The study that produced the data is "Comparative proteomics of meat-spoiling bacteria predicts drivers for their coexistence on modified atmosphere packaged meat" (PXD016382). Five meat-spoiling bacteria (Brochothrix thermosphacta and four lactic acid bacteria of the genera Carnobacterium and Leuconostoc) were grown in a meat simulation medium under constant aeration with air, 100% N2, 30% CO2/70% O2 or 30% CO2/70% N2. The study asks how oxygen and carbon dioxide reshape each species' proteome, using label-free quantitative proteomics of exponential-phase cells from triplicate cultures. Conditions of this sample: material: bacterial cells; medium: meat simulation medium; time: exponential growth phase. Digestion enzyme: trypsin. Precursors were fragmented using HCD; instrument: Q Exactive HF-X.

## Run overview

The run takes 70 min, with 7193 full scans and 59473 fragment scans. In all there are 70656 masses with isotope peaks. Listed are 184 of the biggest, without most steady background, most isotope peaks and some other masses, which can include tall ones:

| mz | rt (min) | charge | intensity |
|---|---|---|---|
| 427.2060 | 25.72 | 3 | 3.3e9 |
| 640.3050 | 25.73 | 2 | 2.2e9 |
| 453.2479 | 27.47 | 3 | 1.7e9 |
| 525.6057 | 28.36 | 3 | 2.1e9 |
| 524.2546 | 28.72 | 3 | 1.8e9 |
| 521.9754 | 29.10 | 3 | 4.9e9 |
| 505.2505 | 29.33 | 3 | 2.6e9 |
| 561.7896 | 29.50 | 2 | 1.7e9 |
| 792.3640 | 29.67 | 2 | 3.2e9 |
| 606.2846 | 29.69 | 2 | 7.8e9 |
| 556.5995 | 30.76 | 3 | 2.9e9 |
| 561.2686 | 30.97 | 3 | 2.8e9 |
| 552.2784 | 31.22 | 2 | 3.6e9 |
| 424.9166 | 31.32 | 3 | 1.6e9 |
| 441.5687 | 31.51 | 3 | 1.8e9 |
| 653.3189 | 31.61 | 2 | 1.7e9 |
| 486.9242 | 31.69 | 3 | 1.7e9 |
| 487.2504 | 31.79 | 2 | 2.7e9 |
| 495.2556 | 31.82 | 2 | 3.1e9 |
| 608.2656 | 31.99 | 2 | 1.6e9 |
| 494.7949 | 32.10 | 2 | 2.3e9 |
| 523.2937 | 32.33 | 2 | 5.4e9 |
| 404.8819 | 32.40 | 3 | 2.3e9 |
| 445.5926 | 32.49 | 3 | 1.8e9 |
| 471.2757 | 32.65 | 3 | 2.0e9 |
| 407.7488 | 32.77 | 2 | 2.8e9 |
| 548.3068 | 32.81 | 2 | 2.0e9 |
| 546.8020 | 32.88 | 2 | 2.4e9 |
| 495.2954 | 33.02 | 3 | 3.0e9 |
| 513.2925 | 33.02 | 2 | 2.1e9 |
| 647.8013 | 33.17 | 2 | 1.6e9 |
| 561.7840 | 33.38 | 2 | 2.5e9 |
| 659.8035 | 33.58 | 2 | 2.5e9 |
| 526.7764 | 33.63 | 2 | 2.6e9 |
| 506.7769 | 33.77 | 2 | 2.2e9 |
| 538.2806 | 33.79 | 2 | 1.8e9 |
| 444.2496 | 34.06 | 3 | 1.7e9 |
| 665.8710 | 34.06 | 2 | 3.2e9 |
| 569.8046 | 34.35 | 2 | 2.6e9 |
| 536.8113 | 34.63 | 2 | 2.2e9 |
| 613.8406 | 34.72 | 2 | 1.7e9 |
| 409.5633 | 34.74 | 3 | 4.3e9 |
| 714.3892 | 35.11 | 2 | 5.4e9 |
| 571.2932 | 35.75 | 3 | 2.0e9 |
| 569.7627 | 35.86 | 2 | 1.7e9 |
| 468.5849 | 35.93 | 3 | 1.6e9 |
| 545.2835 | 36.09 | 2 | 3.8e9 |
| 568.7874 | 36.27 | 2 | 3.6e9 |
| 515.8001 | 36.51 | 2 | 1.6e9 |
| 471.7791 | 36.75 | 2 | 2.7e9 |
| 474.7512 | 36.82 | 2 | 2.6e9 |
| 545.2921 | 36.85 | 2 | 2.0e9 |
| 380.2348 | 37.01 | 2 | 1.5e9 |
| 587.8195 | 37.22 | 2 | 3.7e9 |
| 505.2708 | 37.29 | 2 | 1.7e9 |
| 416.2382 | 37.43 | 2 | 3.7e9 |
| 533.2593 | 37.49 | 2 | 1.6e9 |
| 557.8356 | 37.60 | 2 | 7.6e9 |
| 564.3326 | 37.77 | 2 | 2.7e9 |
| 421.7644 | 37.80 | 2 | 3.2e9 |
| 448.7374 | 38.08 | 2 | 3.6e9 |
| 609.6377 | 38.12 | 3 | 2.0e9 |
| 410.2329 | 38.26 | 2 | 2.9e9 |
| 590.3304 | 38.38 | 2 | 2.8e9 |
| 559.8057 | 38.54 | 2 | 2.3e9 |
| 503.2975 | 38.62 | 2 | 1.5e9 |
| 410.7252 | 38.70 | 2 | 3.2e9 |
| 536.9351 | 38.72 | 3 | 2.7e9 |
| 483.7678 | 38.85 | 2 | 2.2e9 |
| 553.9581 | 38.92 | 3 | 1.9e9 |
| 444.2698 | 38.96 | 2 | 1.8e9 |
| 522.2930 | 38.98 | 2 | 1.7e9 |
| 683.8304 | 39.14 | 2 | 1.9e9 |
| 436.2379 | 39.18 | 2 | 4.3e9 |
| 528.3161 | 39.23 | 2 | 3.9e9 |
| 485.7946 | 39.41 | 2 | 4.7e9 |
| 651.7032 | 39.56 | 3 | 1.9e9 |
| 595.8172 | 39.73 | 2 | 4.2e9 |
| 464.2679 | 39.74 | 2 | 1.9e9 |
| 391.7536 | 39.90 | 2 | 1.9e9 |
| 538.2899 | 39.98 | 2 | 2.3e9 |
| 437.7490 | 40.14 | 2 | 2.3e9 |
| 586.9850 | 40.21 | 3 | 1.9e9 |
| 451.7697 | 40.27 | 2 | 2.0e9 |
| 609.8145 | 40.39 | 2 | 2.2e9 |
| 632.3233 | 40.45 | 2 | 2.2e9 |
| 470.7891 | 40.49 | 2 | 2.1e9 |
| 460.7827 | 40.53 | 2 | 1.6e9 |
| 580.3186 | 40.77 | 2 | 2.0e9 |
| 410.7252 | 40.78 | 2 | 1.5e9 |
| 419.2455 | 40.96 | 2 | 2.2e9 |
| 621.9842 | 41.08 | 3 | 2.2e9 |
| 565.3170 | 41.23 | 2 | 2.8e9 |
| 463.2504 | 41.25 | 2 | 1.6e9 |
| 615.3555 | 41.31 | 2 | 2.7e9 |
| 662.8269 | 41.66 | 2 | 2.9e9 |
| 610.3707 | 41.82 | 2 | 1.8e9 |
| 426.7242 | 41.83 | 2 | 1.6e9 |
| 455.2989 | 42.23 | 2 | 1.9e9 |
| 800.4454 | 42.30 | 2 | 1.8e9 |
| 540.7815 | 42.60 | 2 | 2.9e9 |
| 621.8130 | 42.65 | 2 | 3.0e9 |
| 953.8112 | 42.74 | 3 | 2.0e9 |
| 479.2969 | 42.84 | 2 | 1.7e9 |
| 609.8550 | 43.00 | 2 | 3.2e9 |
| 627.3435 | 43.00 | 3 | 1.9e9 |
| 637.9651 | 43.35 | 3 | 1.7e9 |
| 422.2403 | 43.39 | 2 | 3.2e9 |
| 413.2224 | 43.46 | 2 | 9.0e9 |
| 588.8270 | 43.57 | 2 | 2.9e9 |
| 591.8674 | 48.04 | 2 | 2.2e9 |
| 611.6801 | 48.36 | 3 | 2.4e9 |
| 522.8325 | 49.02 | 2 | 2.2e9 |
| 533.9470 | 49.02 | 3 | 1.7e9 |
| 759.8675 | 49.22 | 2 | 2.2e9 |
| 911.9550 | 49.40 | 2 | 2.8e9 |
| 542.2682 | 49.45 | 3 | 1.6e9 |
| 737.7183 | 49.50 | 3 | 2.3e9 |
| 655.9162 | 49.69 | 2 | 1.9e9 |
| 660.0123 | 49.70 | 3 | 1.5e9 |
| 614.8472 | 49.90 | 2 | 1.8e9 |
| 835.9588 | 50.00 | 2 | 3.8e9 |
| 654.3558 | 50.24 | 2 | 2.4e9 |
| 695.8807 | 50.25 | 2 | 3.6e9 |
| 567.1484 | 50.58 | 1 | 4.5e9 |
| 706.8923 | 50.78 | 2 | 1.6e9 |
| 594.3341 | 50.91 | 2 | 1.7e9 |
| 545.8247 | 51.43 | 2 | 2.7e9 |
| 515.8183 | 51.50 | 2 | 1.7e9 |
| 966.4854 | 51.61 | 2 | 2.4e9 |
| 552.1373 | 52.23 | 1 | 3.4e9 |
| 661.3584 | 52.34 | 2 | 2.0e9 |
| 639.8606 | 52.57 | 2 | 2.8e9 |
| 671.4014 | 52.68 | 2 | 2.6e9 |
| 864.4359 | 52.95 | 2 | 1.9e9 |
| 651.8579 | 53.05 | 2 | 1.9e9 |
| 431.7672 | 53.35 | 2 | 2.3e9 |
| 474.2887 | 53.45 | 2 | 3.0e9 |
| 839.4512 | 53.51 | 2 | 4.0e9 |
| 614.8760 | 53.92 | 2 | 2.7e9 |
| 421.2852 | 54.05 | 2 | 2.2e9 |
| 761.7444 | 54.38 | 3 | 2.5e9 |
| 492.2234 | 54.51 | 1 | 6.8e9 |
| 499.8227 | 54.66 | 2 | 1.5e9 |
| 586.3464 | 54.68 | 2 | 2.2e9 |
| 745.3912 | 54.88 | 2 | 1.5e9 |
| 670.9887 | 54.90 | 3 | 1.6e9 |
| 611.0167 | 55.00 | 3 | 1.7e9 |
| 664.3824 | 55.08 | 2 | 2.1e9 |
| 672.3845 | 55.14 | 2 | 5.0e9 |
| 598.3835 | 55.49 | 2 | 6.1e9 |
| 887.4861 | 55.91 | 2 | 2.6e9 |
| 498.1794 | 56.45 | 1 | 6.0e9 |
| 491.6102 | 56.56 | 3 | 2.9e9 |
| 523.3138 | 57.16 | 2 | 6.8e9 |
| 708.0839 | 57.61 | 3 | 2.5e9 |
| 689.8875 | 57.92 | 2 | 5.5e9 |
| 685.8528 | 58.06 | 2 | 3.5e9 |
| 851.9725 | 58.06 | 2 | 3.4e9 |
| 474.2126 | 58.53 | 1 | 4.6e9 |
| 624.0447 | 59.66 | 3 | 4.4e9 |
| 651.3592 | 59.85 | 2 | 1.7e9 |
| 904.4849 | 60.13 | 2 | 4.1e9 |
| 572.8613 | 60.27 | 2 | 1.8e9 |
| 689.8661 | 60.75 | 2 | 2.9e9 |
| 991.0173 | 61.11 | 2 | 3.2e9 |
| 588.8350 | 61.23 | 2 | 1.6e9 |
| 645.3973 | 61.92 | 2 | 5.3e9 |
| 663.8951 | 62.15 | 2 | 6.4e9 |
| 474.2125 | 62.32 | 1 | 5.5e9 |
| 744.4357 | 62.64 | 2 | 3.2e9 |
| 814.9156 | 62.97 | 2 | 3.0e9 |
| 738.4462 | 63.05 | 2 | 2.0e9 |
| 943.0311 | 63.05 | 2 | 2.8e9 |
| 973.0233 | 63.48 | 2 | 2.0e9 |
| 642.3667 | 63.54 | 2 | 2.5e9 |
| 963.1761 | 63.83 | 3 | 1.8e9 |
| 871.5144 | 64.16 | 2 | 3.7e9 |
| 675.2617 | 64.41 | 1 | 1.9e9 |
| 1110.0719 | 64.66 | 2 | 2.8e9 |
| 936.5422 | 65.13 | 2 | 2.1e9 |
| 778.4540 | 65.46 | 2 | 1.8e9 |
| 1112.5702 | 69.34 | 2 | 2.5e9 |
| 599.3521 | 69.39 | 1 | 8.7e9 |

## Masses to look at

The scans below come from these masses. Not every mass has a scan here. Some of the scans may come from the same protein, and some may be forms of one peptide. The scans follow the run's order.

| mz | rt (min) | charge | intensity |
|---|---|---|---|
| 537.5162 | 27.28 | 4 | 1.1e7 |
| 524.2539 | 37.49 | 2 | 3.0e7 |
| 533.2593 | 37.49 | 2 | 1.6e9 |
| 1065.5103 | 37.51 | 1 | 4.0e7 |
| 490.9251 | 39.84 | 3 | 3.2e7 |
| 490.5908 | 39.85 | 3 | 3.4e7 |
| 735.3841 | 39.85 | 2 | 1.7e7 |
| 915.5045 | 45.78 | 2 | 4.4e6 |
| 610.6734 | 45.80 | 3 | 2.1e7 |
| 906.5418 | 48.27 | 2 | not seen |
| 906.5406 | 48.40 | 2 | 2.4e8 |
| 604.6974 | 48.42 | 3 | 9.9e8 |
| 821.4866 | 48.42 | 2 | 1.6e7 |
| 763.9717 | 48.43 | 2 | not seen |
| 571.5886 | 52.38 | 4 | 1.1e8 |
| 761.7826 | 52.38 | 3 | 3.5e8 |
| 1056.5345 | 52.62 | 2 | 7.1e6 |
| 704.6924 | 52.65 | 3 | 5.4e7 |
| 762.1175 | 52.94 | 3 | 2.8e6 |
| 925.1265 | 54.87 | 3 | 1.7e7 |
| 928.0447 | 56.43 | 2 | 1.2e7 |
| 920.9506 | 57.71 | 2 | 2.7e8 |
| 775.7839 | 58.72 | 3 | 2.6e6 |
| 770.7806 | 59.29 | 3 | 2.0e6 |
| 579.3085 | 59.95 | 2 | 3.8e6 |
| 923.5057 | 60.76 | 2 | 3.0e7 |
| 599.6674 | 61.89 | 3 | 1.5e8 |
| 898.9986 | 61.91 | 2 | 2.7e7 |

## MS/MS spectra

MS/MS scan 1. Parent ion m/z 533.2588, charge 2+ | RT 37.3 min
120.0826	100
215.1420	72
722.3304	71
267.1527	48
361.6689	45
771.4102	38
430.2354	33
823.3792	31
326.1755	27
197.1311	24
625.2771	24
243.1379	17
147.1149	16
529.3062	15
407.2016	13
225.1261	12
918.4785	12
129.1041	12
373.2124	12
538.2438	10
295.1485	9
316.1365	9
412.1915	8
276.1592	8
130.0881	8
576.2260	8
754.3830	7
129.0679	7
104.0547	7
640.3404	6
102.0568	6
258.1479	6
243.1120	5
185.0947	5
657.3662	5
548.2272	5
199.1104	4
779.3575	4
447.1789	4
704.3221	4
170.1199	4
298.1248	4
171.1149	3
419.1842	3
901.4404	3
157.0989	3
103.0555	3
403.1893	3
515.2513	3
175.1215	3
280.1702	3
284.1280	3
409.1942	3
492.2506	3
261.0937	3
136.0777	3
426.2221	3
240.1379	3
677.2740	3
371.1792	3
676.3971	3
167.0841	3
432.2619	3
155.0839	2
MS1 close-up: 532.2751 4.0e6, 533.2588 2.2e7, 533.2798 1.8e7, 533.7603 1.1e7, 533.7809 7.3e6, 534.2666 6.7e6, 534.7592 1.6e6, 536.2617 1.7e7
Rank 1: EITPSMMEK, probability 0.99
Source protein: Large ribosomal subunit protein uL5 (rplE, A0A2R7ZU81)
Fragment matches:
ion	m/z
y1	147.1149
y2	276.1592
y3	407.2016
y4	538.2438
y5	625.2771
y6	722.3304
y6^2+	361.6689
y7	823.3792
y7^2+	412.1915
b2	243.1379
y1-18	129.1041
y1-17	130.0881
y2-18	258.1479
y6-18	704.3221
y7-18^2+	403.1893
b2-18	225.1261
b3-18	326.1755
a1	102.0568
a2	215.1420
PS-28 internal	157.0989
PS-18 internal	167.0841
TP-28 internal	171.1149
PS internal	185.0947
TP internal	199.1104
ME internal	261.0937
PSM-18 internal	298.1248
PSM internal	316.1365
PSMM internal	447.1789
PSMME internal	576.2260
immonium M	104.0547

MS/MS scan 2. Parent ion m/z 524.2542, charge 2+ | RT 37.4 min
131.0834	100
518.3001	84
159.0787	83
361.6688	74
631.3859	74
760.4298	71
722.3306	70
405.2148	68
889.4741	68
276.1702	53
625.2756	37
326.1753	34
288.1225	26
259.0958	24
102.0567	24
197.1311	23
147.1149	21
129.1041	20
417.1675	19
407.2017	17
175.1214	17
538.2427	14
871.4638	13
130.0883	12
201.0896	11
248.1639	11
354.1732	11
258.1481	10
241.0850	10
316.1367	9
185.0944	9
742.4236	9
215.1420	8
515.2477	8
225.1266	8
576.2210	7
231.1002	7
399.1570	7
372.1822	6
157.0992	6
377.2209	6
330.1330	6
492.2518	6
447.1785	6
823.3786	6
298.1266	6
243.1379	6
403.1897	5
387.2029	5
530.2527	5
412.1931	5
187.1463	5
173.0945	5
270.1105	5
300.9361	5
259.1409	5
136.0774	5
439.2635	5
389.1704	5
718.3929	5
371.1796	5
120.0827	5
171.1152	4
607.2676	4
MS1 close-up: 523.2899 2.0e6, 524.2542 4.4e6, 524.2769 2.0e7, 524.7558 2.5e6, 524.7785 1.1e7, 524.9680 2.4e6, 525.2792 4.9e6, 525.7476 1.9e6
Compared with scan 1, this peptide measures about 18.01 Da lighter. The peaks in common include scan 1's y1, y3, y4, y5, y6, y6^2+, y7 and y7^2+. Shifted by that mass: scan 1's b2 to 225.1266.
Rank 1: [-18.0106]-EITPSMMEK, probability 0.75; else none of these, probability 0.25
Source protein: Large ribosomal subunit protein uL5 (rplE, A0A2R7ZU81), if the peptide is right
Fragment matches:
ion	m/z
y1	147.1149
y3	407.2017
y4	538.2427
y5	625.2756
y6	722.3306
y6^2+	361.6688
y7	823.3786
y7^2+	412.1931
b2	225.1266
b3	326.1753
y1-18	129.1041
y1-17	130.0883
y2-18	258.1481
y5-18	607.2676
y7-18^2+	403.1897
b4-18	405.2148
b5-18	492.2518
a2	197.1311
precursor-18^2+	515.2477
PSM-18 internal	298.1266
PSM internal	316.1367
PSMM internal	447.1785
PSMME internal	576.2210
immonium E	102.0567

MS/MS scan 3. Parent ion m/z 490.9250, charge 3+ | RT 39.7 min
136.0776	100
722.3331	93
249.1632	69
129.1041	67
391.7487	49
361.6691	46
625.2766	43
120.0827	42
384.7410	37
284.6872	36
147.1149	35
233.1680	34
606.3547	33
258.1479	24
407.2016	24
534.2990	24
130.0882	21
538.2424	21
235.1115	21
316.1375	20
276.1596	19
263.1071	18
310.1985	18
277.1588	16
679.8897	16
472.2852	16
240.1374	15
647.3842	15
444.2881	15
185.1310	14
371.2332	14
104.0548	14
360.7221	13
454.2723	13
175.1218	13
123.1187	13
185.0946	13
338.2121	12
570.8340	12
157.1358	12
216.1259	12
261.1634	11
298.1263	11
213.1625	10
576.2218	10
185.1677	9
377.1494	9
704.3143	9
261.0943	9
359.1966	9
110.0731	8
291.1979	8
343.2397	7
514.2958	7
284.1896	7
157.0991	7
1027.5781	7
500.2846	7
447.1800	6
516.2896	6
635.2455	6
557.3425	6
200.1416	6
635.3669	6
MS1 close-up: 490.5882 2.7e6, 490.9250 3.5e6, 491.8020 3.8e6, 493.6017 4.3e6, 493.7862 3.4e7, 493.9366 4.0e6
Rank 1: YIKEITPSMMEK at M+1, probability 0.99
Source protein: Large ribosomal subunit protein uL5 (rplE, A0A2R7ZU81)
Fragment matches:
ion	m/z
y1	147.1149
y2	276.1596
y3	407.2016
y4	538.2424
y5	625.2766
y6	722.3331
y6^2+	361.6691
b2	277.1588
b4	534.2990
b5	647.3842
y1-18	129.1041
y1-17	130.0882
y2-18	258.1479
y6-18	704.3143
b4-18	516.2896
a2	249.1632
PS-28 internal	157.0991
PS internal	185.0946
ME internal	261.0943
PSM-18 internal	298.1263
PSM internal	316.1375
IKE internal	371.2332
PSMM internal	447.1800
KEIT internal	472.2852
PSMME internal	576.2218
immonium M	104.0548
immonium Y	136.0776

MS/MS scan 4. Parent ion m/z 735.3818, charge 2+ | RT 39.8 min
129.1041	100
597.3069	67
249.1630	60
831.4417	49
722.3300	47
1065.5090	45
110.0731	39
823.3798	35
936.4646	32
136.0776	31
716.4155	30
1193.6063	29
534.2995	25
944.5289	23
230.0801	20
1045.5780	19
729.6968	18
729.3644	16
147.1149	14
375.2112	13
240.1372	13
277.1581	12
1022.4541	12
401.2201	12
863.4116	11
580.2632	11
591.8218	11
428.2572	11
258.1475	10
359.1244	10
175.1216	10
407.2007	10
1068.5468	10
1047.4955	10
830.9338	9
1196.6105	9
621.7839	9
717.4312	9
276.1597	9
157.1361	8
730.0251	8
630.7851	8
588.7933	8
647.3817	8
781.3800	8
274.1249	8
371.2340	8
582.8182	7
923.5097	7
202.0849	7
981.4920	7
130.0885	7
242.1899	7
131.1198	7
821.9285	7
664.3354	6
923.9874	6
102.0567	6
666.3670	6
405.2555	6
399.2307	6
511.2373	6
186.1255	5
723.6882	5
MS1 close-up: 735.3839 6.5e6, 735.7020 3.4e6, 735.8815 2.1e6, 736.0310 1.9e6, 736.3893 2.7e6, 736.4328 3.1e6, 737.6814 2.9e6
Compared with scan 1, this peptide measures about 404.25 Da heavier. The peaks in common include scan 1's y1, y2, y3, y6 and y7. Shifted by that mass: scan 1's b2 to 647.3817 (b5 here).
Rank 1: YIKEITPSMMEK, probability 0.99
Source protein: Large ribosomal subunit protein uL5 (rplE, A0A2R7ZU81)
Fragment matches:
ion	m/z
y1	147.1149
y2	276.1597
y3	407.2007
y6	722.3300
y7	823.3798
y8	936.4646
y9	1065.5090
y10	1193.6063
y10^2+	597.3069
b2	277.1581
b3	405.2555
b4	534.2995
b5	647.3817
y1-18	129.1041
y1-17	130.0885
y2-18	258.1475
y9-18	1047.4955
a2	249.1630
IK internal	242.1899
IKE internal	371.2340
ITPS internal	399.2307
immonium E	102.0567
immonium Y	136.0776

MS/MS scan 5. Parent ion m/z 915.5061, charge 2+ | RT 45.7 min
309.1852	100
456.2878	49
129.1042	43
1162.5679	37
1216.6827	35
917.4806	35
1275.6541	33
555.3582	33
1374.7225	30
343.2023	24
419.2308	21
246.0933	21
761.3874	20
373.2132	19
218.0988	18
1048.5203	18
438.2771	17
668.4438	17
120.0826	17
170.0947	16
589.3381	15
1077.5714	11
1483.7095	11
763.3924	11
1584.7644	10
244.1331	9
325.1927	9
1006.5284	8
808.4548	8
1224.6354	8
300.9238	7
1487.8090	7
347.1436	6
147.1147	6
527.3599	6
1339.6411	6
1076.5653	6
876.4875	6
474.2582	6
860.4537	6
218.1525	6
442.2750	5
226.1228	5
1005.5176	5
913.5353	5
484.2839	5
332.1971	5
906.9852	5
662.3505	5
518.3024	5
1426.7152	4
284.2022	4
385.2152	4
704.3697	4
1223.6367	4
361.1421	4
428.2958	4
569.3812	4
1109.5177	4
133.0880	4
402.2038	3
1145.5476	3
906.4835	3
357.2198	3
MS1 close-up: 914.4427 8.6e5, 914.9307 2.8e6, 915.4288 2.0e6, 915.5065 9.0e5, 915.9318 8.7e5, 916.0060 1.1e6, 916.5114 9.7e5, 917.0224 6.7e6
Rank 1: VDKIVINMGVGDAVSNAK, probability 0.99
Source protein: Large ribosomal subunit protein uL5 (rplE, A0A2R7ZU81)
Fragment matches:
ion	m/z
y1	147.1147
y2	218.1525
y3	332.1971
y4	419.2308
y5	518.3024
y6	589.3381
y7	704.3697
y8	761.3874
y9	860.4537
y10	917.4806
y11	1048.5203
y12	1162.5679
y13	1275.6541
y14	1374.7225
y15	1487.8090
y16^2+	808.4548
b3	343.2023
b4	456.2878
b5	555.3582
b6	668.4438
b8	913.5353
y1-18	129.1042
y4-17	402.2038
y12-17	1145.5476
b3-18	325.1927
b4-18	438.2771
b12-17	1224.6354
a4	428.2958
a5	527.3599
precursor-17^2+	906.9852
DK internal	244.1331
DKI internal	357.2198
Looks chimeric with: NMTGSDFAEITSTTPEK [z=2] - b2 246.0933, b3 347.1436, y3 373.2132, y7 763.3924, y9 1005.5176, y10 1076.5653, y11 1223.6367

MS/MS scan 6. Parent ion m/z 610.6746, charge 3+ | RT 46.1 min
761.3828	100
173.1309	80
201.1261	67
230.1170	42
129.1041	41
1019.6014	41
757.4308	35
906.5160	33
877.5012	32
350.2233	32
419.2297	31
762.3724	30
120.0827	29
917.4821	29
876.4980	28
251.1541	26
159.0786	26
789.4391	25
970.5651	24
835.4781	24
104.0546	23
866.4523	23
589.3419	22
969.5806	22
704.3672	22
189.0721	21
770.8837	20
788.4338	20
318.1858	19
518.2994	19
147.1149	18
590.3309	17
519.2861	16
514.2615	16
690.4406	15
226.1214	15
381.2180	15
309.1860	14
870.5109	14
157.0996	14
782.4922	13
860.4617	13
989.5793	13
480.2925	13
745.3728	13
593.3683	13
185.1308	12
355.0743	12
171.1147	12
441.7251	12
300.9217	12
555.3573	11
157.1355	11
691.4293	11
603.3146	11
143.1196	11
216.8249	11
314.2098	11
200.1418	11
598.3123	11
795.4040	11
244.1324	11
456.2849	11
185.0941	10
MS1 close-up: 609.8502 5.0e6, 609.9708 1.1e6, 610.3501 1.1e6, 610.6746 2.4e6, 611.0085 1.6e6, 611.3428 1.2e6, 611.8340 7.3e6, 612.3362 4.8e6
The same neutral mass as scan 5, in a different charge state and at about the same time. The peaks in common include scan 5's y1, y4, y5, y6, y7, y8, y9 and y10.
Rank 1: VDKIVINMGVGDAVSNAK, probability 0.99
Source protein: Large ribosomal subunit protein uL5 (rplE, A0A2R7ZU81)
Fragment matches:
ion	m/z
y1	147.1149
y4	419.2297
y5	518.2994
y6	589.3419
y7	704.3672
y8	761.3828
y9	860.4617
y10	917.4821
b4	456.2849
b5	555.3573
b7	782.4922
b9	970.5651
y1-18	129.1041
y2-18	200.1418
y2-17	201.1261
immonium M	104.0546

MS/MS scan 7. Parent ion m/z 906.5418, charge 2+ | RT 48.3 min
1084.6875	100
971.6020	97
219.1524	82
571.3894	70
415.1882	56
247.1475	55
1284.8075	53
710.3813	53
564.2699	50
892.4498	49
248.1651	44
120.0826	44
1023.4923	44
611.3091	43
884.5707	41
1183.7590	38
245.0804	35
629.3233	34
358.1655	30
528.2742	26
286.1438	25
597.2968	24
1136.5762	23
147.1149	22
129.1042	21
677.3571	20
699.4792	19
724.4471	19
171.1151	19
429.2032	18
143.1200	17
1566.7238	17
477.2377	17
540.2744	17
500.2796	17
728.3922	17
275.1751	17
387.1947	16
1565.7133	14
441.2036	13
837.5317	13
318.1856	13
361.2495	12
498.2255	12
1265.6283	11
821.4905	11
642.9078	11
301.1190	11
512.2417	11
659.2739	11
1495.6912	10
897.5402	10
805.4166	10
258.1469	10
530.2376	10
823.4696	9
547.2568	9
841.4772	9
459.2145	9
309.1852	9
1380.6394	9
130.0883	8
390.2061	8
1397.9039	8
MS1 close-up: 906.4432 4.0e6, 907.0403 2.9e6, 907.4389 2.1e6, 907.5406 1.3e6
Rank 1: AVDELTVISGQKPLITK, probability 0.99
Source protein: Large ribosomal subunit protein uL5 (rplE, A0A2R7ZU81)
Fragment matches:
ion	m/z
y1	147.1149
y2	248.1651
y3	361.2495
y5	571.3894
y6	699.4792
y8	884.5707
y9	971.6020
y10	1084.6875
y11	1183.7590
y12	1284.8075
y12^2+	642.9078
y13	1397.9039
y15^2+	821.4905
b2	171.1151
b3	286.1438
b4	415.1882
b5	528.2742
b6	629.3233
b7	728.3922
b8	841.4772
y1-18	129.1042
y1-17	130.0883
b6-18	611.3091
b7-18	710.3813
b8-18	823.4696
a2	143.1200
a3	258.1469
a4	387.1947
a5	500.2796
precursor-18^2+	897.5402
DE internal	245.0804
DEL internal	358.1655
DELT internal	459.2145

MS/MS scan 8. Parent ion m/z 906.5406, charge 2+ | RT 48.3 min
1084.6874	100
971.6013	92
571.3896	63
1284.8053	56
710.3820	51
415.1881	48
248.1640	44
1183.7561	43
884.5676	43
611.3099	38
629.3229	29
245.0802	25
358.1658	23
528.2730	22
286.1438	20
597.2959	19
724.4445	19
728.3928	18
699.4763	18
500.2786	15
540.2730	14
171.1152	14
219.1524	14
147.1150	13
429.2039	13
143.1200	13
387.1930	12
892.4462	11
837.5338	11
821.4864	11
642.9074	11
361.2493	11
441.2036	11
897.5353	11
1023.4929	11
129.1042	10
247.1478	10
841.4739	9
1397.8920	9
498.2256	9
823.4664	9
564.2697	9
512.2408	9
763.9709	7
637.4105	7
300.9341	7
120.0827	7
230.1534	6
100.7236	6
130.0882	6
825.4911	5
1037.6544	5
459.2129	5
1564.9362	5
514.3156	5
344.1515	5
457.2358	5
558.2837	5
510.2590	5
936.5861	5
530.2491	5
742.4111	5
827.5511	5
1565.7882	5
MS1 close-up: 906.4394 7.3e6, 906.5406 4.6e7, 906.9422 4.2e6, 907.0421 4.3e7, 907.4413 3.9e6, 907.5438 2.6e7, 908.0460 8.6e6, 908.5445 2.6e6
The same precursor as scan 7 and at about the same time. The peaks in common include scan 7's y8, y9, y10, y11, y12, y12^2+, y13 and y15^2+.
Rank 1: AVDELTVISGQKPLITK, probability 0.99
Source protein: Large ribosomal subunit protein uL5 (rplE, A0A2R7ZU81)
Fragment matches:
ion	m/z
y1	147.1150
y2	248.1640
y3	361.2493
y5	571.3896
y7	827.5511
y8	884.5676
y9	971.6013
y10	1084.6874
y11	1183.7561
y12	1284.8053
y12^2+	642.9074
y13	1397.8920
y14^2+	763.9709
y15^2+	821.4864
b2	171.1152
b3	286.1438
b4	415.1881
b5	528.2730
b6	629.3229
b7	728.3928
b8	841.4739
y1-18	129.1042
y1-17	130.0882
y2-18	230.1534
b5-18	510.2590
b6-18	611.3099
b7-18	710.3820
b8-18	823.4664
a2	143.1200
a4	387.1930
a5	500.2786
precursor-18^2+	897.5353
DE internal	245.0802
VDE internal	344.1515
DEL internal	358.1658
VDEL internal	457.2358
DELT internal	459.2129

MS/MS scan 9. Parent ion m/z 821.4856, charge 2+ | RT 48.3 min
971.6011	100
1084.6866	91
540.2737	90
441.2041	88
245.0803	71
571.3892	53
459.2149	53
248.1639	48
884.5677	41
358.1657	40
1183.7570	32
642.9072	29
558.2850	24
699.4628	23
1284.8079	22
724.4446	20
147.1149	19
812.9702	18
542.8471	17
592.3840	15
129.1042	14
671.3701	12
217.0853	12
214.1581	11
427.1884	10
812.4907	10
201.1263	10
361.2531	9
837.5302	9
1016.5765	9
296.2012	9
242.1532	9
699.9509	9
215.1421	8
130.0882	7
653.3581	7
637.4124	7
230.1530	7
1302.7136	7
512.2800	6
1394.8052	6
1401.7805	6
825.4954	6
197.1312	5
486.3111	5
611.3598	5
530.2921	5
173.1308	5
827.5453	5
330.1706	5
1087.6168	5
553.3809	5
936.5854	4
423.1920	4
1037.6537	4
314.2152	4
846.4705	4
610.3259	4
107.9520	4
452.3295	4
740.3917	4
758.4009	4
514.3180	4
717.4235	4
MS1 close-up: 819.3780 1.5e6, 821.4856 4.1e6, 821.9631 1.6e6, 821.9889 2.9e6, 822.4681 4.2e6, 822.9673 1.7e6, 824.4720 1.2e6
Compared with scan 8, this peptide measures about 170.11 Da lighter. The two peak together, so the shorter may have broken off the longer in the ion source. Recurring here: scan 8's y5, y7, y8, y9, y10, y11, y12 and y12^2+. Moved by the same mass: scan 8's b4 to 245.0803 (b2 here), b5 to 358.1657 (b3 here), b6 to 459.2149 (b4 here), b7 to 558.2850 (b5 here), b8 to 671.3701 (b6 here).
Rank 1: DELTVISGQKPLITK, probability 0.99
Source protein: Large ribosomal subunit protein uL5 (rplE, A0A2R7ZU81)
Fragment matches:
ion	m/z
y1	147.1149
y2	248.1639
y3	361.2531
y5	571.3892
y7	827.5453
y8	884.5677
y9	971.6011
y10	1084.6866
y10^2+	542.8471
y11	1183.7570
y11^2+	592.3840
y12	1284.8079
y12^2+	642.9072
b2	245.0803
b3	358.1657
b4	459.2149
b5	558.2850
b6	671.3701
b7	758.4009
b13	1394.8052
y1-18	129.1042
y1-17	130.0882
y2-18	230.1530
y5-18	553.3809
b4-18	441.2041
b5-18	540.2737
b6-18	653.3581
b7-18	740.3917
a2	217.0853
a3	330.1706
a5	530.2921
precursor-17^2+	812.9702
TV-28 internal	173.1308
LT-18 internal	197.1312
TV internal	201.1263
LT internal	215.1421
KPLI internal	452.3295

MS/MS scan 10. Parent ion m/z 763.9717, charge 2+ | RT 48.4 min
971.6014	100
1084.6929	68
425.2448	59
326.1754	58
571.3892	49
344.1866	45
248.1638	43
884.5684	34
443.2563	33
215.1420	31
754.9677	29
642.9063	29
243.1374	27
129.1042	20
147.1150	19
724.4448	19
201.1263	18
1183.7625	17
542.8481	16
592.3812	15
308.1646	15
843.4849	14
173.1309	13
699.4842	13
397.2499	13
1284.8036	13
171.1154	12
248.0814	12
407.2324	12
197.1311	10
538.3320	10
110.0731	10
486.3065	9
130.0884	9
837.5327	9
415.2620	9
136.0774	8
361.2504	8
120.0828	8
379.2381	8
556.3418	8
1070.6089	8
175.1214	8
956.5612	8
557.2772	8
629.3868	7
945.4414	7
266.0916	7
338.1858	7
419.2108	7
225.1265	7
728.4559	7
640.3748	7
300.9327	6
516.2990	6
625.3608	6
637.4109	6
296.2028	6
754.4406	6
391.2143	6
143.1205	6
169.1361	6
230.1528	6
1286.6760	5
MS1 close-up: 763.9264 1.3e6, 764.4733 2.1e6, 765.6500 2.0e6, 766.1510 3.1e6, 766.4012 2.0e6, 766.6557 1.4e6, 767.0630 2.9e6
Compared with scan 9, this peptide measures about 115.03 Da lighter. Recurring here: scan 9's y8, y9, y10, y10^2+, y11, y11^2+, y12 and y12^2+. Shifted by that mass: scan 9's b3 to 243.1374 (b2 here), b4 to 344.1866 (b3 here), b5 to 443.2563 (b4 here), b6 to 556.3418 (b5 here).
Rank 1: ELTVISGQKPLITK, probability 0.99
Source protein: Large ribosomal subunit protein uL5 (rplE, A0A2R7ZU81)
Fragment matches:
ion	m/z
y1	147.1150
y2	248.1638
y3	361.2504
y5	571.3892
y6	699.4842
y8	884.5684
y9	971.6014
y9^2+	486.3065
y10	1084.6929
y10^2+	542.8481
y11	1183.7625
y11^2+	592.3812
y12	1284.8036
y12^2+	642.9063
b2	243.1374
b3	344.1866
b4	443.2563
b5	556.3418
b9	956.5612
y1-18	129.1042
y1-17	130.0884
y2-18	230.1528
b2-18	225.1265
b3-18	326.1754
b4-18	425.2448
b5-18	538.3320
b6-18	625.3608
a2	215.1420
a4	415.2620
precursor-18^2+	754.9677
TV-28 internal	173.1309
TV internal	201.1263

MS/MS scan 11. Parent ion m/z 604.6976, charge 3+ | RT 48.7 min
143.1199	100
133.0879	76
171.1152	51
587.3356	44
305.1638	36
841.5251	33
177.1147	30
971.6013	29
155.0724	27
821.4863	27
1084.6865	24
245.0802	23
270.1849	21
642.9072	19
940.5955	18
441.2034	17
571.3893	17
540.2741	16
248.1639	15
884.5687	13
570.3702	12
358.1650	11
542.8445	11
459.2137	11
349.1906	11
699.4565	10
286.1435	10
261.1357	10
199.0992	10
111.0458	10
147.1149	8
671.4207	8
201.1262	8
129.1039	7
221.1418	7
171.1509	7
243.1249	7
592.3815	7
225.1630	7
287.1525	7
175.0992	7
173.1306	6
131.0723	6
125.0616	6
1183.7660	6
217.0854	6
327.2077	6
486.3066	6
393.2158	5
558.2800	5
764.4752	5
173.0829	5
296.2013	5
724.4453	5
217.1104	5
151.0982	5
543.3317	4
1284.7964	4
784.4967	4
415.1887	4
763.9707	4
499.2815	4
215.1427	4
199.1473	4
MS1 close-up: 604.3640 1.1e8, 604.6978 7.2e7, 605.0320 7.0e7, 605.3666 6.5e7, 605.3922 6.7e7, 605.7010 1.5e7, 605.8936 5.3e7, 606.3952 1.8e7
The same neutral mass as scan 7, in a different charge state and at about the same time. Shared peaks include scan 7's y5, y8, y9, y10, y11, y12, y12^2+ and y15^2+.
Rank 1: AVDELTVISGQKPLITK, probability 0.99
Source protein: Large ribosomal subunit protein uL5 (rplE, A0A2R7ZU81)
Fragment matches:
ion	m/z
y1	147.1149
y2	248.1639
y5	571.3893
y8	884.5687
y9	971.6013
y9^2+	486.3066
y10	1084.6865
y10^2+	542.8445
y11	1183.7660
y11^2+	592.3815
y12	1284.7964
y12^2+	642.9072
y13^2+	699.4565
y14^2+	763.9707
y15^2+	821.4863
b2	171.1152
b3	286.1435
b4	415.1887
y1-18	129.1039
a2	143.1199
DEL internal	358.1650
DELT internal	459.2137
y14^2+ isotope	764.4752

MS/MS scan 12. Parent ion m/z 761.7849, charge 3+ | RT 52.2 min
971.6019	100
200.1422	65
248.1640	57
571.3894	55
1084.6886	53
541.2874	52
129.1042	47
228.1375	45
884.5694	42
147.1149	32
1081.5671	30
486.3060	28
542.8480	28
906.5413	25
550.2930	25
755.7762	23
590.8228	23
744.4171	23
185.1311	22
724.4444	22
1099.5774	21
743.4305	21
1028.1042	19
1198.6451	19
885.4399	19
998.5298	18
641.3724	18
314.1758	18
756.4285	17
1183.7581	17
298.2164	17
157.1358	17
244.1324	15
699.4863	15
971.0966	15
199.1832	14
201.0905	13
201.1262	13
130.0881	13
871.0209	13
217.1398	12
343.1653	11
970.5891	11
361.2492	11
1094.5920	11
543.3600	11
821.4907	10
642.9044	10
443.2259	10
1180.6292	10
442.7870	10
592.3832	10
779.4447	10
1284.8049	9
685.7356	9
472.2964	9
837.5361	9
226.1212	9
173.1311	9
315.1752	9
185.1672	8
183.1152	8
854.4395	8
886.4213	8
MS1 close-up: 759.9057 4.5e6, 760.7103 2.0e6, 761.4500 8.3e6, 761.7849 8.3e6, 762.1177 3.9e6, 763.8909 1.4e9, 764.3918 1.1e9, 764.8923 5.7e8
Rank 1: NLDKAVDELTVISGQKPLITK at M+1, probability 0.99
Source protein: Large ribosomal subunit protein uL5 (rplE, A0A2R7ZU81)
Fragment matches:
ion	m/z
y1	147.1149
y2	248.1640
y3	361.2492
y5	571.3894
y6	699.4863
y8	884.5694
y8^2+	442.7870
y9	971.6019
y9^2+	486.3060
y10	1084.6886
y10^2+	542.8480
y11	1183.7581
y11^2+	592.3832
y12	1284.8049
y12^2+	642.9044
y15^2+	821.4907
y16^2+	871.0209
y17^2+	906.5413
y18^2+	970.5891
y19^2+	1028.1042
y19^3+	685.7356
b2	228.1375
b3	343.1653
b6	641.3724
b8	885.4399
b8^2+	443.2259
b9	998.5298
b10	1099.5774
b10^2+	550.2930
b11	1198.6451
y1-18	129.1042
y1-17	130.0881
b10-18	1081.5671
b10-18^2+	541.2874
b11-18	1180.6292
b11-18^2+	590.8228
a2	200.1422
precursor-17^3+	755.7762
TV-28 internal	173.1311
TV-18 internal	183.1152
TV internal	201.1262
DK internal	244.1324
y18^2+ isotope	971.0966

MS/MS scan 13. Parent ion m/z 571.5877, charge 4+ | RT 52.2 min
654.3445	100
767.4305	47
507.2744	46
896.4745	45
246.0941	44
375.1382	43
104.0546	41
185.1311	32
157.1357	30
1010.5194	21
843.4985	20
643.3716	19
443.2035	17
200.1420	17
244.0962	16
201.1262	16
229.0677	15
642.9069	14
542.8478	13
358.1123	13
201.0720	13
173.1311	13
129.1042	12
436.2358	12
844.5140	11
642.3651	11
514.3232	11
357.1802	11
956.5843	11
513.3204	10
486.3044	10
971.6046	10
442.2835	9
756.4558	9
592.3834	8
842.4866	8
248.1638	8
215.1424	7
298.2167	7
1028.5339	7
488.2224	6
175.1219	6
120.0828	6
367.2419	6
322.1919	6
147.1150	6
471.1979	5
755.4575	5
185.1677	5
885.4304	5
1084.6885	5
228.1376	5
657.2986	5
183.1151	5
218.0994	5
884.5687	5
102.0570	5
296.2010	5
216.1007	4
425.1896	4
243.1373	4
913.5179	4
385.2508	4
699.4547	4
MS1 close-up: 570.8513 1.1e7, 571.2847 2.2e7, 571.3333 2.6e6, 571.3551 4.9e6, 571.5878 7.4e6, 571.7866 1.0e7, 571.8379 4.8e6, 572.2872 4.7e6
Rank 1: NLDKAVDELTVISGQKPLITK at M+1, probability 0.90
Source protein: Large ribosomal subunit protein uL5 (rplE, A0A2R7ZU81)
Fragment matches:
ion	m/z
y1	147.1150
y2	248.1638
y8	884.5687
y9	971.6046
y9^2+	486.3044
y10	1084.6885
y10^2+	542.8478
y11^2+	592.3834
y12^2+	642.9069
y13^2+	699.4547
b2	228.1376
y1-18	129.1042
y14-17^2+	755.4575
a2	200.1420
immonium E	102.0570

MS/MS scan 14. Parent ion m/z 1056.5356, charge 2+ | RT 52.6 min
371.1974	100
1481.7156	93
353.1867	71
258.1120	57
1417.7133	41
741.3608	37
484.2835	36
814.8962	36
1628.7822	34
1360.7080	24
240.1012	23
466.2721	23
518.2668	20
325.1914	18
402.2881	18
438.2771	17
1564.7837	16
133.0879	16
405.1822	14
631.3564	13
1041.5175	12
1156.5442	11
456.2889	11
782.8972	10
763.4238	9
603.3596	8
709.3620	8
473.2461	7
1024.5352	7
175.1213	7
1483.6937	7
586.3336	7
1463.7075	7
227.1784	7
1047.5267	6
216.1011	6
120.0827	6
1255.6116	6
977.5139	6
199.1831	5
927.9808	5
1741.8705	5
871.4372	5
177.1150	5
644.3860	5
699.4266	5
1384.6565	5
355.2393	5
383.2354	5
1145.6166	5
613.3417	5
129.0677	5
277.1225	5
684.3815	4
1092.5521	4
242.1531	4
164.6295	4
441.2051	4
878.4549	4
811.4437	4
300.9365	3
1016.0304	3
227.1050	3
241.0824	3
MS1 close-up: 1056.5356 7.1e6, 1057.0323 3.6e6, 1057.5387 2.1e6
Rank 1: EQLIFPEVDYDM[+15.9949]VDKVR, probability 0.99
Source protein: Large ribosomal subunit protein uL5 (rplE, A0A2R7ZU81)
Fragment matches:
ion	m/z
y1	175.1213
y3	402.2881
y6	763.4238
y7	878.4549
y8	1041.5175
y9	1156.5442
y10	1255.6116
y11	1384.6565
y12	1481.7156
y12^2+	741.3608
y13	1628.7822
y13^2+	814.8962
y14	1741.8705
y14^2+	871.4372
y15^2+	927.9808
b2	258.1120
b3	371.1974
b4	484.2835
b5	631.3564
y6-64	699.4266
y8-64	977.5139
y9-64	1092.5521
y12-64	1417.7133
y12-18	1463.7075
y12-64^2+	709.3620
y13-64	1564.7837
y13-64^2+	782.8972
b2-18	240.1012
b2-17	241.0824
b3-18	353.1867
b4-18	466.2721
b5-18	613.3417
a4	456.2889
a5	603.3596
precursor-64^2+	1024.5352
precursor-18^2+	1047.5267
LI-28 internal	199.1831
PE internal	227.1050
LI internal	227.1784
QL internal	242.1531
QLI internal	355.2393
PEVD internal	441.2051
FPEV internal	473.2461
immonium F	120.0827

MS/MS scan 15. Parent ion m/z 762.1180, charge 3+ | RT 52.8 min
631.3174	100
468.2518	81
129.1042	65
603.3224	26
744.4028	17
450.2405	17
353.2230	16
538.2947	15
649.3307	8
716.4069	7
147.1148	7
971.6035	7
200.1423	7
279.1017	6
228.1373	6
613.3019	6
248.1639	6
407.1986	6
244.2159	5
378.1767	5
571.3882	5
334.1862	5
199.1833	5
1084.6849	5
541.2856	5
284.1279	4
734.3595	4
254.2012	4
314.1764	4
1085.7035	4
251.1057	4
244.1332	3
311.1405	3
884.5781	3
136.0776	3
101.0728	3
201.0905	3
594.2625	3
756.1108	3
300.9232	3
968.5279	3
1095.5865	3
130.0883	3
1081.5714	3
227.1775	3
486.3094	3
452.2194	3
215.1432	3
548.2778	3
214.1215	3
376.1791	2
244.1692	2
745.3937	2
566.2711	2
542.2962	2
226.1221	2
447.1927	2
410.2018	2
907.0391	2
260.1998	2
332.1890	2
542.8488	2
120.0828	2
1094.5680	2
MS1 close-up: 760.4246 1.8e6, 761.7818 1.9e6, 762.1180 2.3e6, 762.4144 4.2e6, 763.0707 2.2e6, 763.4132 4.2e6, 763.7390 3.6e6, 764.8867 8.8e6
Rank 1: NLDKAVDELTVISGQKPLITK at M+2, probability 0.90
Source protein: Large ribosomal subunit protein uL5 (rplE, A0A2R7ZU81)
Fragment matches:
ion	m/z
y1	147.1148
y2	248.1639
y5	571.3882
y9	971.6035
y9^2+	486.3094
y10	1084.6849
y10^2+	542.8488
b2	228.1373
b5	542.2962
y1-18	129.1042
y1-17	130.0883
b10-18	1081.5714
b10-18^2+	541.2856
a2	200.1423
immonium Q	101.0728

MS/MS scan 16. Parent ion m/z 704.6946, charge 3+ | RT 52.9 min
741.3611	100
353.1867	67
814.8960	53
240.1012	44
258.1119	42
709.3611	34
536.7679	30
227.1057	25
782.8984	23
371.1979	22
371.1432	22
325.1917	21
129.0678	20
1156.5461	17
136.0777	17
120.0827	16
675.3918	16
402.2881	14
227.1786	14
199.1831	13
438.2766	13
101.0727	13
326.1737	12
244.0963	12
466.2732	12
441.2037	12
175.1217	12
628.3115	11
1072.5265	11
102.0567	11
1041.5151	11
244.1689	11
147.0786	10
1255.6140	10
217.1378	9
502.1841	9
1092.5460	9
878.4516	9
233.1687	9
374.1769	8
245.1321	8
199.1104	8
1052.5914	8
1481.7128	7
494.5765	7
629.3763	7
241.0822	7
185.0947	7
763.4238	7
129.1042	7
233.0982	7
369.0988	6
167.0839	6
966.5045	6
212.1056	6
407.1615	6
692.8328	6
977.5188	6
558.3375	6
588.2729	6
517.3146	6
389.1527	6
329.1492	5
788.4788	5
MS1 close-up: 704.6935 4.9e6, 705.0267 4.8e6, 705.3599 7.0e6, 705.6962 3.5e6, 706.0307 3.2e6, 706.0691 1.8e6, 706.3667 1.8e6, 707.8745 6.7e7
Same neutral mass as scan 14, at another charge and at about the same time. Shared peaks include scan 14's y6, y7, y8, y9, y10, y12, y12^2+ and y13^2+.
Rank 1: EQLIFPEVDYDM[+15.9949]VDKVR, probability 0.99
Source protein: Large ribosomal subunit protein uL5 (rplE, A0A2R7ZU81)
Fragment matches:
ion	m/z
y1	175.1217
y3	402.2881
y4	517.3146
y6	763.4238
y7	878.4516
y8	1041.5151
y9	1156.5461
y10	1255.6140
y10^2+	628.3115
y11^2+	692.8328
y12	1481.7128
y12^2+	741.3611
y13^2+	814.8960
b2	258.1119
b3	371.1979
y8-64	977.5188
y12-64^2+	709.3611
y13-64^2+	782.8984
b2-18	240.1012
b2-17	241.0822
b3-18	353.1867
b4-18	466.2732
a1	102.0567
PE-28 internal	199.1104
LI-28 internal	199.1831
FP-28 internal	217.1378
PE internal	227.1057
LI internal	227.1786
FP internal	245.1321
PEV internal	326.1737
FPE internal	374.1769
PEVD internal	441.2037
immonium Q	101.0727
immonium F	120.0827
immonium Y	136.0777
Looks chimeric with: ENITYIPNFVAK [z=2] - b2 244.0963, y6 675.3918, y7 788.4788, y9 1052.5914, b9 1092.5460

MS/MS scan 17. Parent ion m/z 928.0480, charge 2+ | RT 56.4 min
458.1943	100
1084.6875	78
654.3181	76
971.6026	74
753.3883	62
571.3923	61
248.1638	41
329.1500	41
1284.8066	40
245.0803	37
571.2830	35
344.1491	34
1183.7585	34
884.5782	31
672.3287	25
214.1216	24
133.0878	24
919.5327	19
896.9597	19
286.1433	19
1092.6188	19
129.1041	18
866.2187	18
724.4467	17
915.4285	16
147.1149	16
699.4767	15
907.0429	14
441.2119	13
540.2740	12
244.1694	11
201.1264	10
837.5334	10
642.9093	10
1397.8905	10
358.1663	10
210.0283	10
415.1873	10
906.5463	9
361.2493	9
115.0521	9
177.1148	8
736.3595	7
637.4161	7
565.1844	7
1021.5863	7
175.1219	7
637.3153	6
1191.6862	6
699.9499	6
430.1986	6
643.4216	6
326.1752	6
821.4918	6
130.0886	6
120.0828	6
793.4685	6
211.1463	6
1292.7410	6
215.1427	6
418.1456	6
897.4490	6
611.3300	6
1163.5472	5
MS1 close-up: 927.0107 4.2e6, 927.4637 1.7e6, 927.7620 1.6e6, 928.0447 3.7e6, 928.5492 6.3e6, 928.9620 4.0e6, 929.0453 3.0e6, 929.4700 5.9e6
Relative to scan 11, the neutral mass is about 43.01 Da heavier. Shared peaks include scan 11's y2, y5, y9, y10, y11, y12, y12^2+ and y15^2+. Moved by the same mass: scan 11's b2 to 214.1216, b3 to 329.1500, b4 to 458.1943.
Rank 1: [+43.0058]-AVDELTVISGQKPLITK, probability 0.90
Source protein: Large ribosomal subunit protein uL5 (rplE, A0A2R7ZU81)
Fragment matches:
ion	m/z
y1	147.1149
y2	248.1638
y3	361.2493
y5	571.3923
y9	971.6026
y10	1084.6875
y11	1183.7585
y12	1284.8066
y12^2+	642.9093
y13	1397.8905
y15^2+	821.4918
b1	115.0521
b2	214.1216
b3	329.1500
b4	458.1943
b5	571.2830
b6	672.3287
y1-18	129.1041
y1-17	130.0886
b6-18	654.3181
b7-18	753.3883
a4	430.1986
precursor-17^2+	919.5327
TV internal	201.1264
PL internal	211.1463
LT internal	215.1427
DE internal	245.0803
VDE internal	344.1491
DEL internal	358.1663

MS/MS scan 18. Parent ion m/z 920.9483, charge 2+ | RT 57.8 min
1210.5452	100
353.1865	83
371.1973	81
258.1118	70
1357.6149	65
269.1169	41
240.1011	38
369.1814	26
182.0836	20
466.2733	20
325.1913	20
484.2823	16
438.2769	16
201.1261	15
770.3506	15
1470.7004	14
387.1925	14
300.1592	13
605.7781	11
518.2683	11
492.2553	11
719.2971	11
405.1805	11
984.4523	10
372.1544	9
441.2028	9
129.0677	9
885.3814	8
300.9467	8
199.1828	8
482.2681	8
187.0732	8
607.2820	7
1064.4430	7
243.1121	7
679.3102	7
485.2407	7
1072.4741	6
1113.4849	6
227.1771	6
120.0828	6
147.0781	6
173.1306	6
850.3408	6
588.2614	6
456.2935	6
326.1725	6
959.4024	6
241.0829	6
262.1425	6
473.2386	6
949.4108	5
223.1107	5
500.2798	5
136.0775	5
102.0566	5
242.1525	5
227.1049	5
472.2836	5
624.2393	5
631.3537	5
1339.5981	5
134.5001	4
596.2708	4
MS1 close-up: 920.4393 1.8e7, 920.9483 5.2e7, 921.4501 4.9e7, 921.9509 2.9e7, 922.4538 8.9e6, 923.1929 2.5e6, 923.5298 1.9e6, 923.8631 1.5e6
Relative to scan 14, the neutral mass is about 271.17 Da lighter. Shared peaks include that scan's b2, b3, b4 and b5. Moved by the same mass: scan 14's y6 to 492.2553 (y4 here), y7 to 607.2820 (y5 here), y8 to 770.3506 (y6 here), y9 to 885.3814 (y7 here), y10 to 984.4523 (y8 here).
Rank 1: EQLIFPEVDYDMVDK, probability 0.99
Source protein: Large ribosomal subunit protein uL5 (rplE, A0A2R7ZU81)
Fragment matches:
ion	m/z
y2	262.1425
y4	492.2553
y5	607.2820
y6	770.3506
y7	885.3814
y8	984.4523
y9	1113.4849
y10	1210.5452
y10^2+	605.7781
y11	1357.6149
y11^2+	679.3102
y12	1470.7004
b2	258.1118
b3	371.1973
b4	484.2823
b5	631.3537
y11-18	1339.5981
b2-18	240.1011
b2-17	241.0829
b3-18	353.1865
b4-18	466.2733
a1	102.0566
LI-28 internal	199.1828
PE internal	227.1049
LI internal	227.1771
QL internal	242.1525
PEV internal	326.1725
PEVD internal	441.2028
PEVDYD internal	719.2971
immonium F	120.0828
immonium Y	136.0775

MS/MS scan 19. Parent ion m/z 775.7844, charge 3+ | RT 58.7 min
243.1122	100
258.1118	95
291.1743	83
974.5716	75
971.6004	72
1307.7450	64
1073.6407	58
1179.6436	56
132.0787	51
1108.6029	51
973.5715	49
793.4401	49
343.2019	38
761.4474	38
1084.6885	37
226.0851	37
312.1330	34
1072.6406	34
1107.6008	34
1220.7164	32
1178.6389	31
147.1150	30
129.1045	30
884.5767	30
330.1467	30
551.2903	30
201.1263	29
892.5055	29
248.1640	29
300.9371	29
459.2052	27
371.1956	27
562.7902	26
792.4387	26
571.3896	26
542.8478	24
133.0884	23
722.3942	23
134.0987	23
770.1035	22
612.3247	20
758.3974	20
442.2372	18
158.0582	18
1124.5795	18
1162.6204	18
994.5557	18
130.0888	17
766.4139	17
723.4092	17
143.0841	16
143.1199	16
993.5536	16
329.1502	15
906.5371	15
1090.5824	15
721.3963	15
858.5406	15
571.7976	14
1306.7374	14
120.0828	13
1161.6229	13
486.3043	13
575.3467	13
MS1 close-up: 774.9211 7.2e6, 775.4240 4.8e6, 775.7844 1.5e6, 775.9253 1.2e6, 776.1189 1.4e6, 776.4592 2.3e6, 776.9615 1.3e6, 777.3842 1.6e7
Rank 1: [+43.0058]-NLDKAVDELTVISGQKPLITK, probability 0.35; else none of these, probability 0.65
Source protein: Large ribosomal subunit protein uL5 (rplE, A0A2R7ZU81), if the peptide is right
Fragment matches:
ion	m/z
y1	147.1150
y2	248.1640
y5	571.3896
y8	884.5767
y9	971.6004
y9^2+	486.3043
y10	1084.6885
y10^2+	542.8478
y17^2+	906.5371
b1	158.0582
b10^2+	571.7976
b13^2+	721.3963
y1-18	129.1045
y1-17	130.0888
b10-18	1124.5795
b10-18^2+	562.7902
b11-18^2+	612.3247
precursor-17^3+	770.1035

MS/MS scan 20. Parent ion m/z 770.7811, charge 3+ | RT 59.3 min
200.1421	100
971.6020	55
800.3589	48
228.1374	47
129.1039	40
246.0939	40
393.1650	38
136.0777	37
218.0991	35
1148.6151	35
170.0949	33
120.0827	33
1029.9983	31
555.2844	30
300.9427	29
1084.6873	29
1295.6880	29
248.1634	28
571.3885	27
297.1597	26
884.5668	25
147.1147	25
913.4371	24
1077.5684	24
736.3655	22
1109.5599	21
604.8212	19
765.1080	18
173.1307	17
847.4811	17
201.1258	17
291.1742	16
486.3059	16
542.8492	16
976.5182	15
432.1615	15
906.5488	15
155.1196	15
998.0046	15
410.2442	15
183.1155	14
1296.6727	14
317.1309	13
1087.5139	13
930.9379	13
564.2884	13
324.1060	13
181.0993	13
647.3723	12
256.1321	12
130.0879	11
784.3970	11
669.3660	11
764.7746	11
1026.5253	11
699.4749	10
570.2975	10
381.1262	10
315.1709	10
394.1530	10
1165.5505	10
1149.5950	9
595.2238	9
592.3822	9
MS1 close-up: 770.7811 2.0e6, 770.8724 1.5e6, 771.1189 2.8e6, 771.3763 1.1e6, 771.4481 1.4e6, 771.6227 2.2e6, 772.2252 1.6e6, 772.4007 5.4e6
Compared with scan 11, the neutral mass is about 498.25 Da heavier. The peaks in common include scan 11's y2, y5, y8, y9, y9^2+, y10, y10^2+ and y11^2+. Shifted by that mass: that scan's b2 to 669.3660 (b6 here), b3 to 784.3970 (b7 here), b4 to 913.4371 (b8 here).
Rank 1: [+27.9949]-NLDKAVDELTVISGQKPLITK, probability 0.60; else none of these, probability 0.40
Source protein: Large ribosomal subunit protein uL5 (rplE, A0A2R7ZU81), if the peptide is right
Fragment matches:
ion	m/z
y1	147.1147
y2	248.1634
y5	571.3885
y8	884.5668
y9	971.6020
y9^2+	486.3059
y10	1084.6873
y10^2+	542.8492
y11^2+	592.3822
y17^2+	906.5488
b2	256.1321
b5	570.2975
b6	669.3660
b7	784.3970
b8	913.4371
b9	1026.5253
b10^2+	564.2884
y1-18	129.1039
y1-17	130.0879
b10-18	1109.5599
b10-18^2+	555.2844
b11-18^2+	604.8212
a2	228.1374
precursor-18^3+	764.7746
precursor-17^3+	765.1080
DKA internal	315.1709

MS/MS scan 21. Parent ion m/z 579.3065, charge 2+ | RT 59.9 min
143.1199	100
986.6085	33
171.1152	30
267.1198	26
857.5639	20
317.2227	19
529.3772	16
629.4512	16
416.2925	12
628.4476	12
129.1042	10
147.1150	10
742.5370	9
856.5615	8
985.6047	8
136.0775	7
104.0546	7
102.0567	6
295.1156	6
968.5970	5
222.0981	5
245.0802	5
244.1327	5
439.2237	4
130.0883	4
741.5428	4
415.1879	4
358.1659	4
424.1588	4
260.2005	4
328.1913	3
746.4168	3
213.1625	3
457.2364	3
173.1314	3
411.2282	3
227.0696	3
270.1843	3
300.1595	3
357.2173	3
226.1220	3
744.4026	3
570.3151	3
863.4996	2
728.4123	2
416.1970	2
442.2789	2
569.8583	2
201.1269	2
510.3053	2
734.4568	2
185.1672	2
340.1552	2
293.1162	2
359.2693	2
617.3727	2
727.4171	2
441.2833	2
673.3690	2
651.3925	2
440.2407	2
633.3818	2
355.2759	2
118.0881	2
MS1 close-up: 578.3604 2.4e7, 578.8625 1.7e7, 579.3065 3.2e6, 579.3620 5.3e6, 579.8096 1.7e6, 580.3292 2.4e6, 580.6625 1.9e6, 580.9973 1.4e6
Rank 1: MYEFLDKLV, probability 0.45; else none of these, probability 0.55
Source protein: Large ribosomal subunit protein uL5 (rplE, A0A2R7ZU81), if the peptide is right
Fragment matches:
ion	m/z
y1	118.0881
y3	359.2693
y6	734.4568
y7	863.4996
b2	295.1156
b3	424.1588
y2-18	213.1625
a2	267.1198
immonium E	102.0567
immonium M	104.0546
immonium Y	136.0775

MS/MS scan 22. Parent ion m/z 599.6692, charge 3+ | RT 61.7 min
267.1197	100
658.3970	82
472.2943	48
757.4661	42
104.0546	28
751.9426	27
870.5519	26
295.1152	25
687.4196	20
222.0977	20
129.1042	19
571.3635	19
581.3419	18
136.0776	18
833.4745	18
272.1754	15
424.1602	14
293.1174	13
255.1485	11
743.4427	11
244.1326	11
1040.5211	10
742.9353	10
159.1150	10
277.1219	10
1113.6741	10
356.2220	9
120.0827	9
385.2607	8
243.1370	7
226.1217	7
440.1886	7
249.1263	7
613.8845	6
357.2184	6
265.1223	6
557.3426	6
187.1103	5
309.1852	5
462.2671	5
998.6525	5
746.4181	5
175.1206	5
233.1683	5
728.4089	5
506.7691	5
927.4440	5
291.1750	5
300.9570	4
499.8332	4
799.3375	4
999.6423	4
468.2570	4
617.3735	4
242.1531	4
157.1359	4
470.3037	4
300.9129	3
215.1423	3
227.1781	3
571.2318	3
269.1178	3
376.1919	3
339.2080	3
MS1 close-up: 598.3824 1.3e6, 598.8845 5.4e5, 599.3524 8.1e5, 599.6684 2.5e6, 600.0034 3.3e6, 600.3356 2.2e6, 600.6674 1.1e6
Rank 1: MYEFLDKLVSVSLPR, probability 0.99
Source protein: Large ribosomal subunit protein uL5 (rplE, A0A2R7ZU81)
Fragment matches:
ion	m/z
y1	175.1206
y2	272.1754
y3	385.2607
y4	472.2943
y5	571.3635
y6	658.3970
y7	757.4661
y8	870.5519
y9	998.6525
y9^2+	499.8332
y10	1113.6741
y10^2+	557.3426
y11^2+	613.8845
y12^2+	687.4196
y13^2+	751.9426
y14^2+	833.4745
b2	295.1152
b3	424.1602
b4	571.2318
b6	799.3375
b7	927.4440
b8	1040.5211
y2-17	255.1485
y13-18^2+	742.9353
a2	267.1197
VS-28 internal	159.1150
VS internal	187.1103
DK internal	244.1326
EF-28 internal	249.1263
YE-28 internal	265.1223
EF internal	277.1219
YE internal	293.1174
LDK internal	357.2184
FLD internal	376.1919
YEF internal	440.1886
LDKL internal	470.3037
immonium M	104.0546
immonium F	120.0827
immonium Y	136.0776
y13-18^2+ isotope	743.4427

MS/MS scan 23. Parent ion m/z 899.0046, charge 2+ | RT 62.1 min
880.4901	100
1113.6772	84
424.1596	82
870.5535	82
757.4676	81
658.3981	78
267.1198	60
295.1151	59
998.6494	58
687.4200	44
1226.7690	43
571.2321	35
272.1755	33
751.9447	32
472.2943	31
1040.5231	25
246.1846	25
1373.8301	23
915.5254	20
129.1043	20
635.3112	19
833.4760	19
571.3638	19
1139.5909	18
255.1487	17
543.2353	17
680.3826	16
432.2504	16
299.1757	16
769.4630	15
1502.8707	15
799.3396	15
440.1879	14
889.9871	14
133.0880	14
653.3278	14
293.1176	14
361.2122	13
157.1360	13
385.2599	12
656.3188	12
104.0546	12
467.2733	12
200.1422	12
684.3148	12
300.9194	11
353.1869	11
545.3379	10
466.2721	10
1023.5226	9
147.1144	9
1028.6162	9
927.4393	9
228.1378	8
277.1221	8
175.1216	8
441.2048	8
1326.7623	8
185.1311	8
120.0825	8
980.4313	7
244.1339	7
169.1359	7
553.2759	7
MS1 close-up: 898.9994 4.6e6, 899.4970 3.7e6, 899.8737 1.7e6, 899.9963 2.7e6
Same neutral mass as scan 22, in a different charge state and at about the same time. Recurring here: that scan's y6, y7, y8, y9, y10, y12^2+, y13^2+ and y14^2+.
Rank 1: MYEFLDKLVSVSLPR, probability 0.90
Source protein: Large ribosomal subunit protein uL5 (rplE, A0A2R7ZU81)
Fragment matches:
ion	m/z
y1	175.1216
y2	272.1755
y3	385.2599
y4	472.2943
y5	571.3638
y6	658.3981
y7	757.4676
y8	870.5535
y9	998.6494
y10	1113.6772
y11	1226.7690
y12	1373.8301
y12^2+	687.4200
y13	1502.8707
y13^2+	751.9447
y14^2+	833.4760
b2	295.1151
b3	424.1596
b4	571.2321
b5	684.3148
b6	799.3396
b7	927.4393
b8	1040.5231
b9	1139.5909
y2-17	255.1487
a2	267.1198
a4	543.2353
a5	656.3188
precursor-18^2+	889.9871
DK internal	244.1339
EF internal	277.1221
YE internal	293.1176
YEF internal	440.1879
YEFL internal	553.2759
immonium M	104.0546
immonium F	120.0825

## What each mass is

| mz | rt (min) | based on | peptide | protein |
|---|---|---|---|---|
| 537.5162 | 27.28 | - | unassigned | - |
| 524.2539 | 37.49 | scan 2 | [-18.0106]-EITPSMMEK (uncertain) | rplE, if the peptide is right |
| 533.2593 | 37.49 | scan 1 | EITPSMMEK | rplE |
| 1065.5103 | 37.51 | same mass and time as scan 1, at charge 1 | EITPSMMEK | rplE |
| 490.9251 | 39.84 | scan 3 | YIKEITPSMMEK at M+1 | rplE |
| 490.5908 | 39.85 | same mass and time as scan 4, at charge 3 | YIKEITPSMMEK | rplE |
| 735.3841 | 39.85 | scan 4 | YIKEITPSMMEK | rplE |
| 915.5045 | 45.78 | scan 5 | VDKIVINMGVGDAVSNAK | rplE |
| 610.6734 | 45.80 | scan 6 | VDKIVINMGVGDAVSNAK | rplE |
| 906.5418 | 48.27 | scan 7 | AVDELTVISGQKPLITK | rplE |
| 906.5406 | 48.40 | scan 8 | AVDELTVISGQKPLITK | rplE |
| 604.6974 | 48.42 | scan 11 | AVDELTVISGQKPLITK | rplE |
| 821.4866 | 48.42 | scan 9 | DELTVISGQKPLITK | rplE |
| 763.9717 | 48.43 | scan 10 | ELTVISGQKPLITK | rplE |
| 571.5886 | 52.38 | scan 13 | NLDKAVDELTVISGQKPLITK at M+1 | rplE |
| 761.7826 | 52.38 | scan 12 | NLDKAVDELTVISGQKPLITK at M+1 | rplE |
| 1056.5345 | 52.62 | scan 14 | EQLIFPEVDYDM[+15.9949]VDKVR | rplE |
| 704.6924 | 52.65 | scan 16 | EQLIFPEVDYDM[+15.9949]VDKVR | rplE |
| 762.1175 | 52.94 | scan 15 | NLDKAVDELTVISGQKPLITK at M+2 | rplE |
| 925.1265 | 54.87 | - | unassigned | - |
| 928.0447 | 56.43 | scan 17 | [+43.0058]-AVDELTVISGQKPLITK | rplE |
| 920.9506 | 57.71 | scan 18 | EQLIFPEVDYDMVDK | rplE |
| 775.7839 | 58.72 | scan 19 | [+43.0058]-NLDKAVDELTVISGQKPLITK (only a guess) | rplE, if the peptide is right |
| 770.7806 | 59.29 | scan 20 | [+27.9949]-NLDKAVDELTVISGQKPLITK (uncertain) | rplE, if the peptide is right |
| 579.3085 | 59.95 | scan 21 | MYEFLDKLV (only a guess) | rplE, if the peptide is right |
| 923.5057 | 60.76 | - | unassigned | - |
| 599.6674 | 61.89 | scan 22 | MYEFLDKLVSVSLPR | rplE |
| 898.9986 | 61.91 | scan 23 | MYEFLDKLVSVSLPR | rplE |

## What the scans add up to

- Scans 1, 3, 4, 5, 6, 7, 8, 9, 10, 11, 12, 13, 14, 15, 16, 17, 18, 22 and 23: 10 peptides of Large ribosomal subunit protein uL5 (rplE, A0A2R7ZU81). These scans cover residues 8-19, 31-69, 96-110 and 134-150 of its 179 residues. Scans 2, 19, 20 and 21 may belong here too.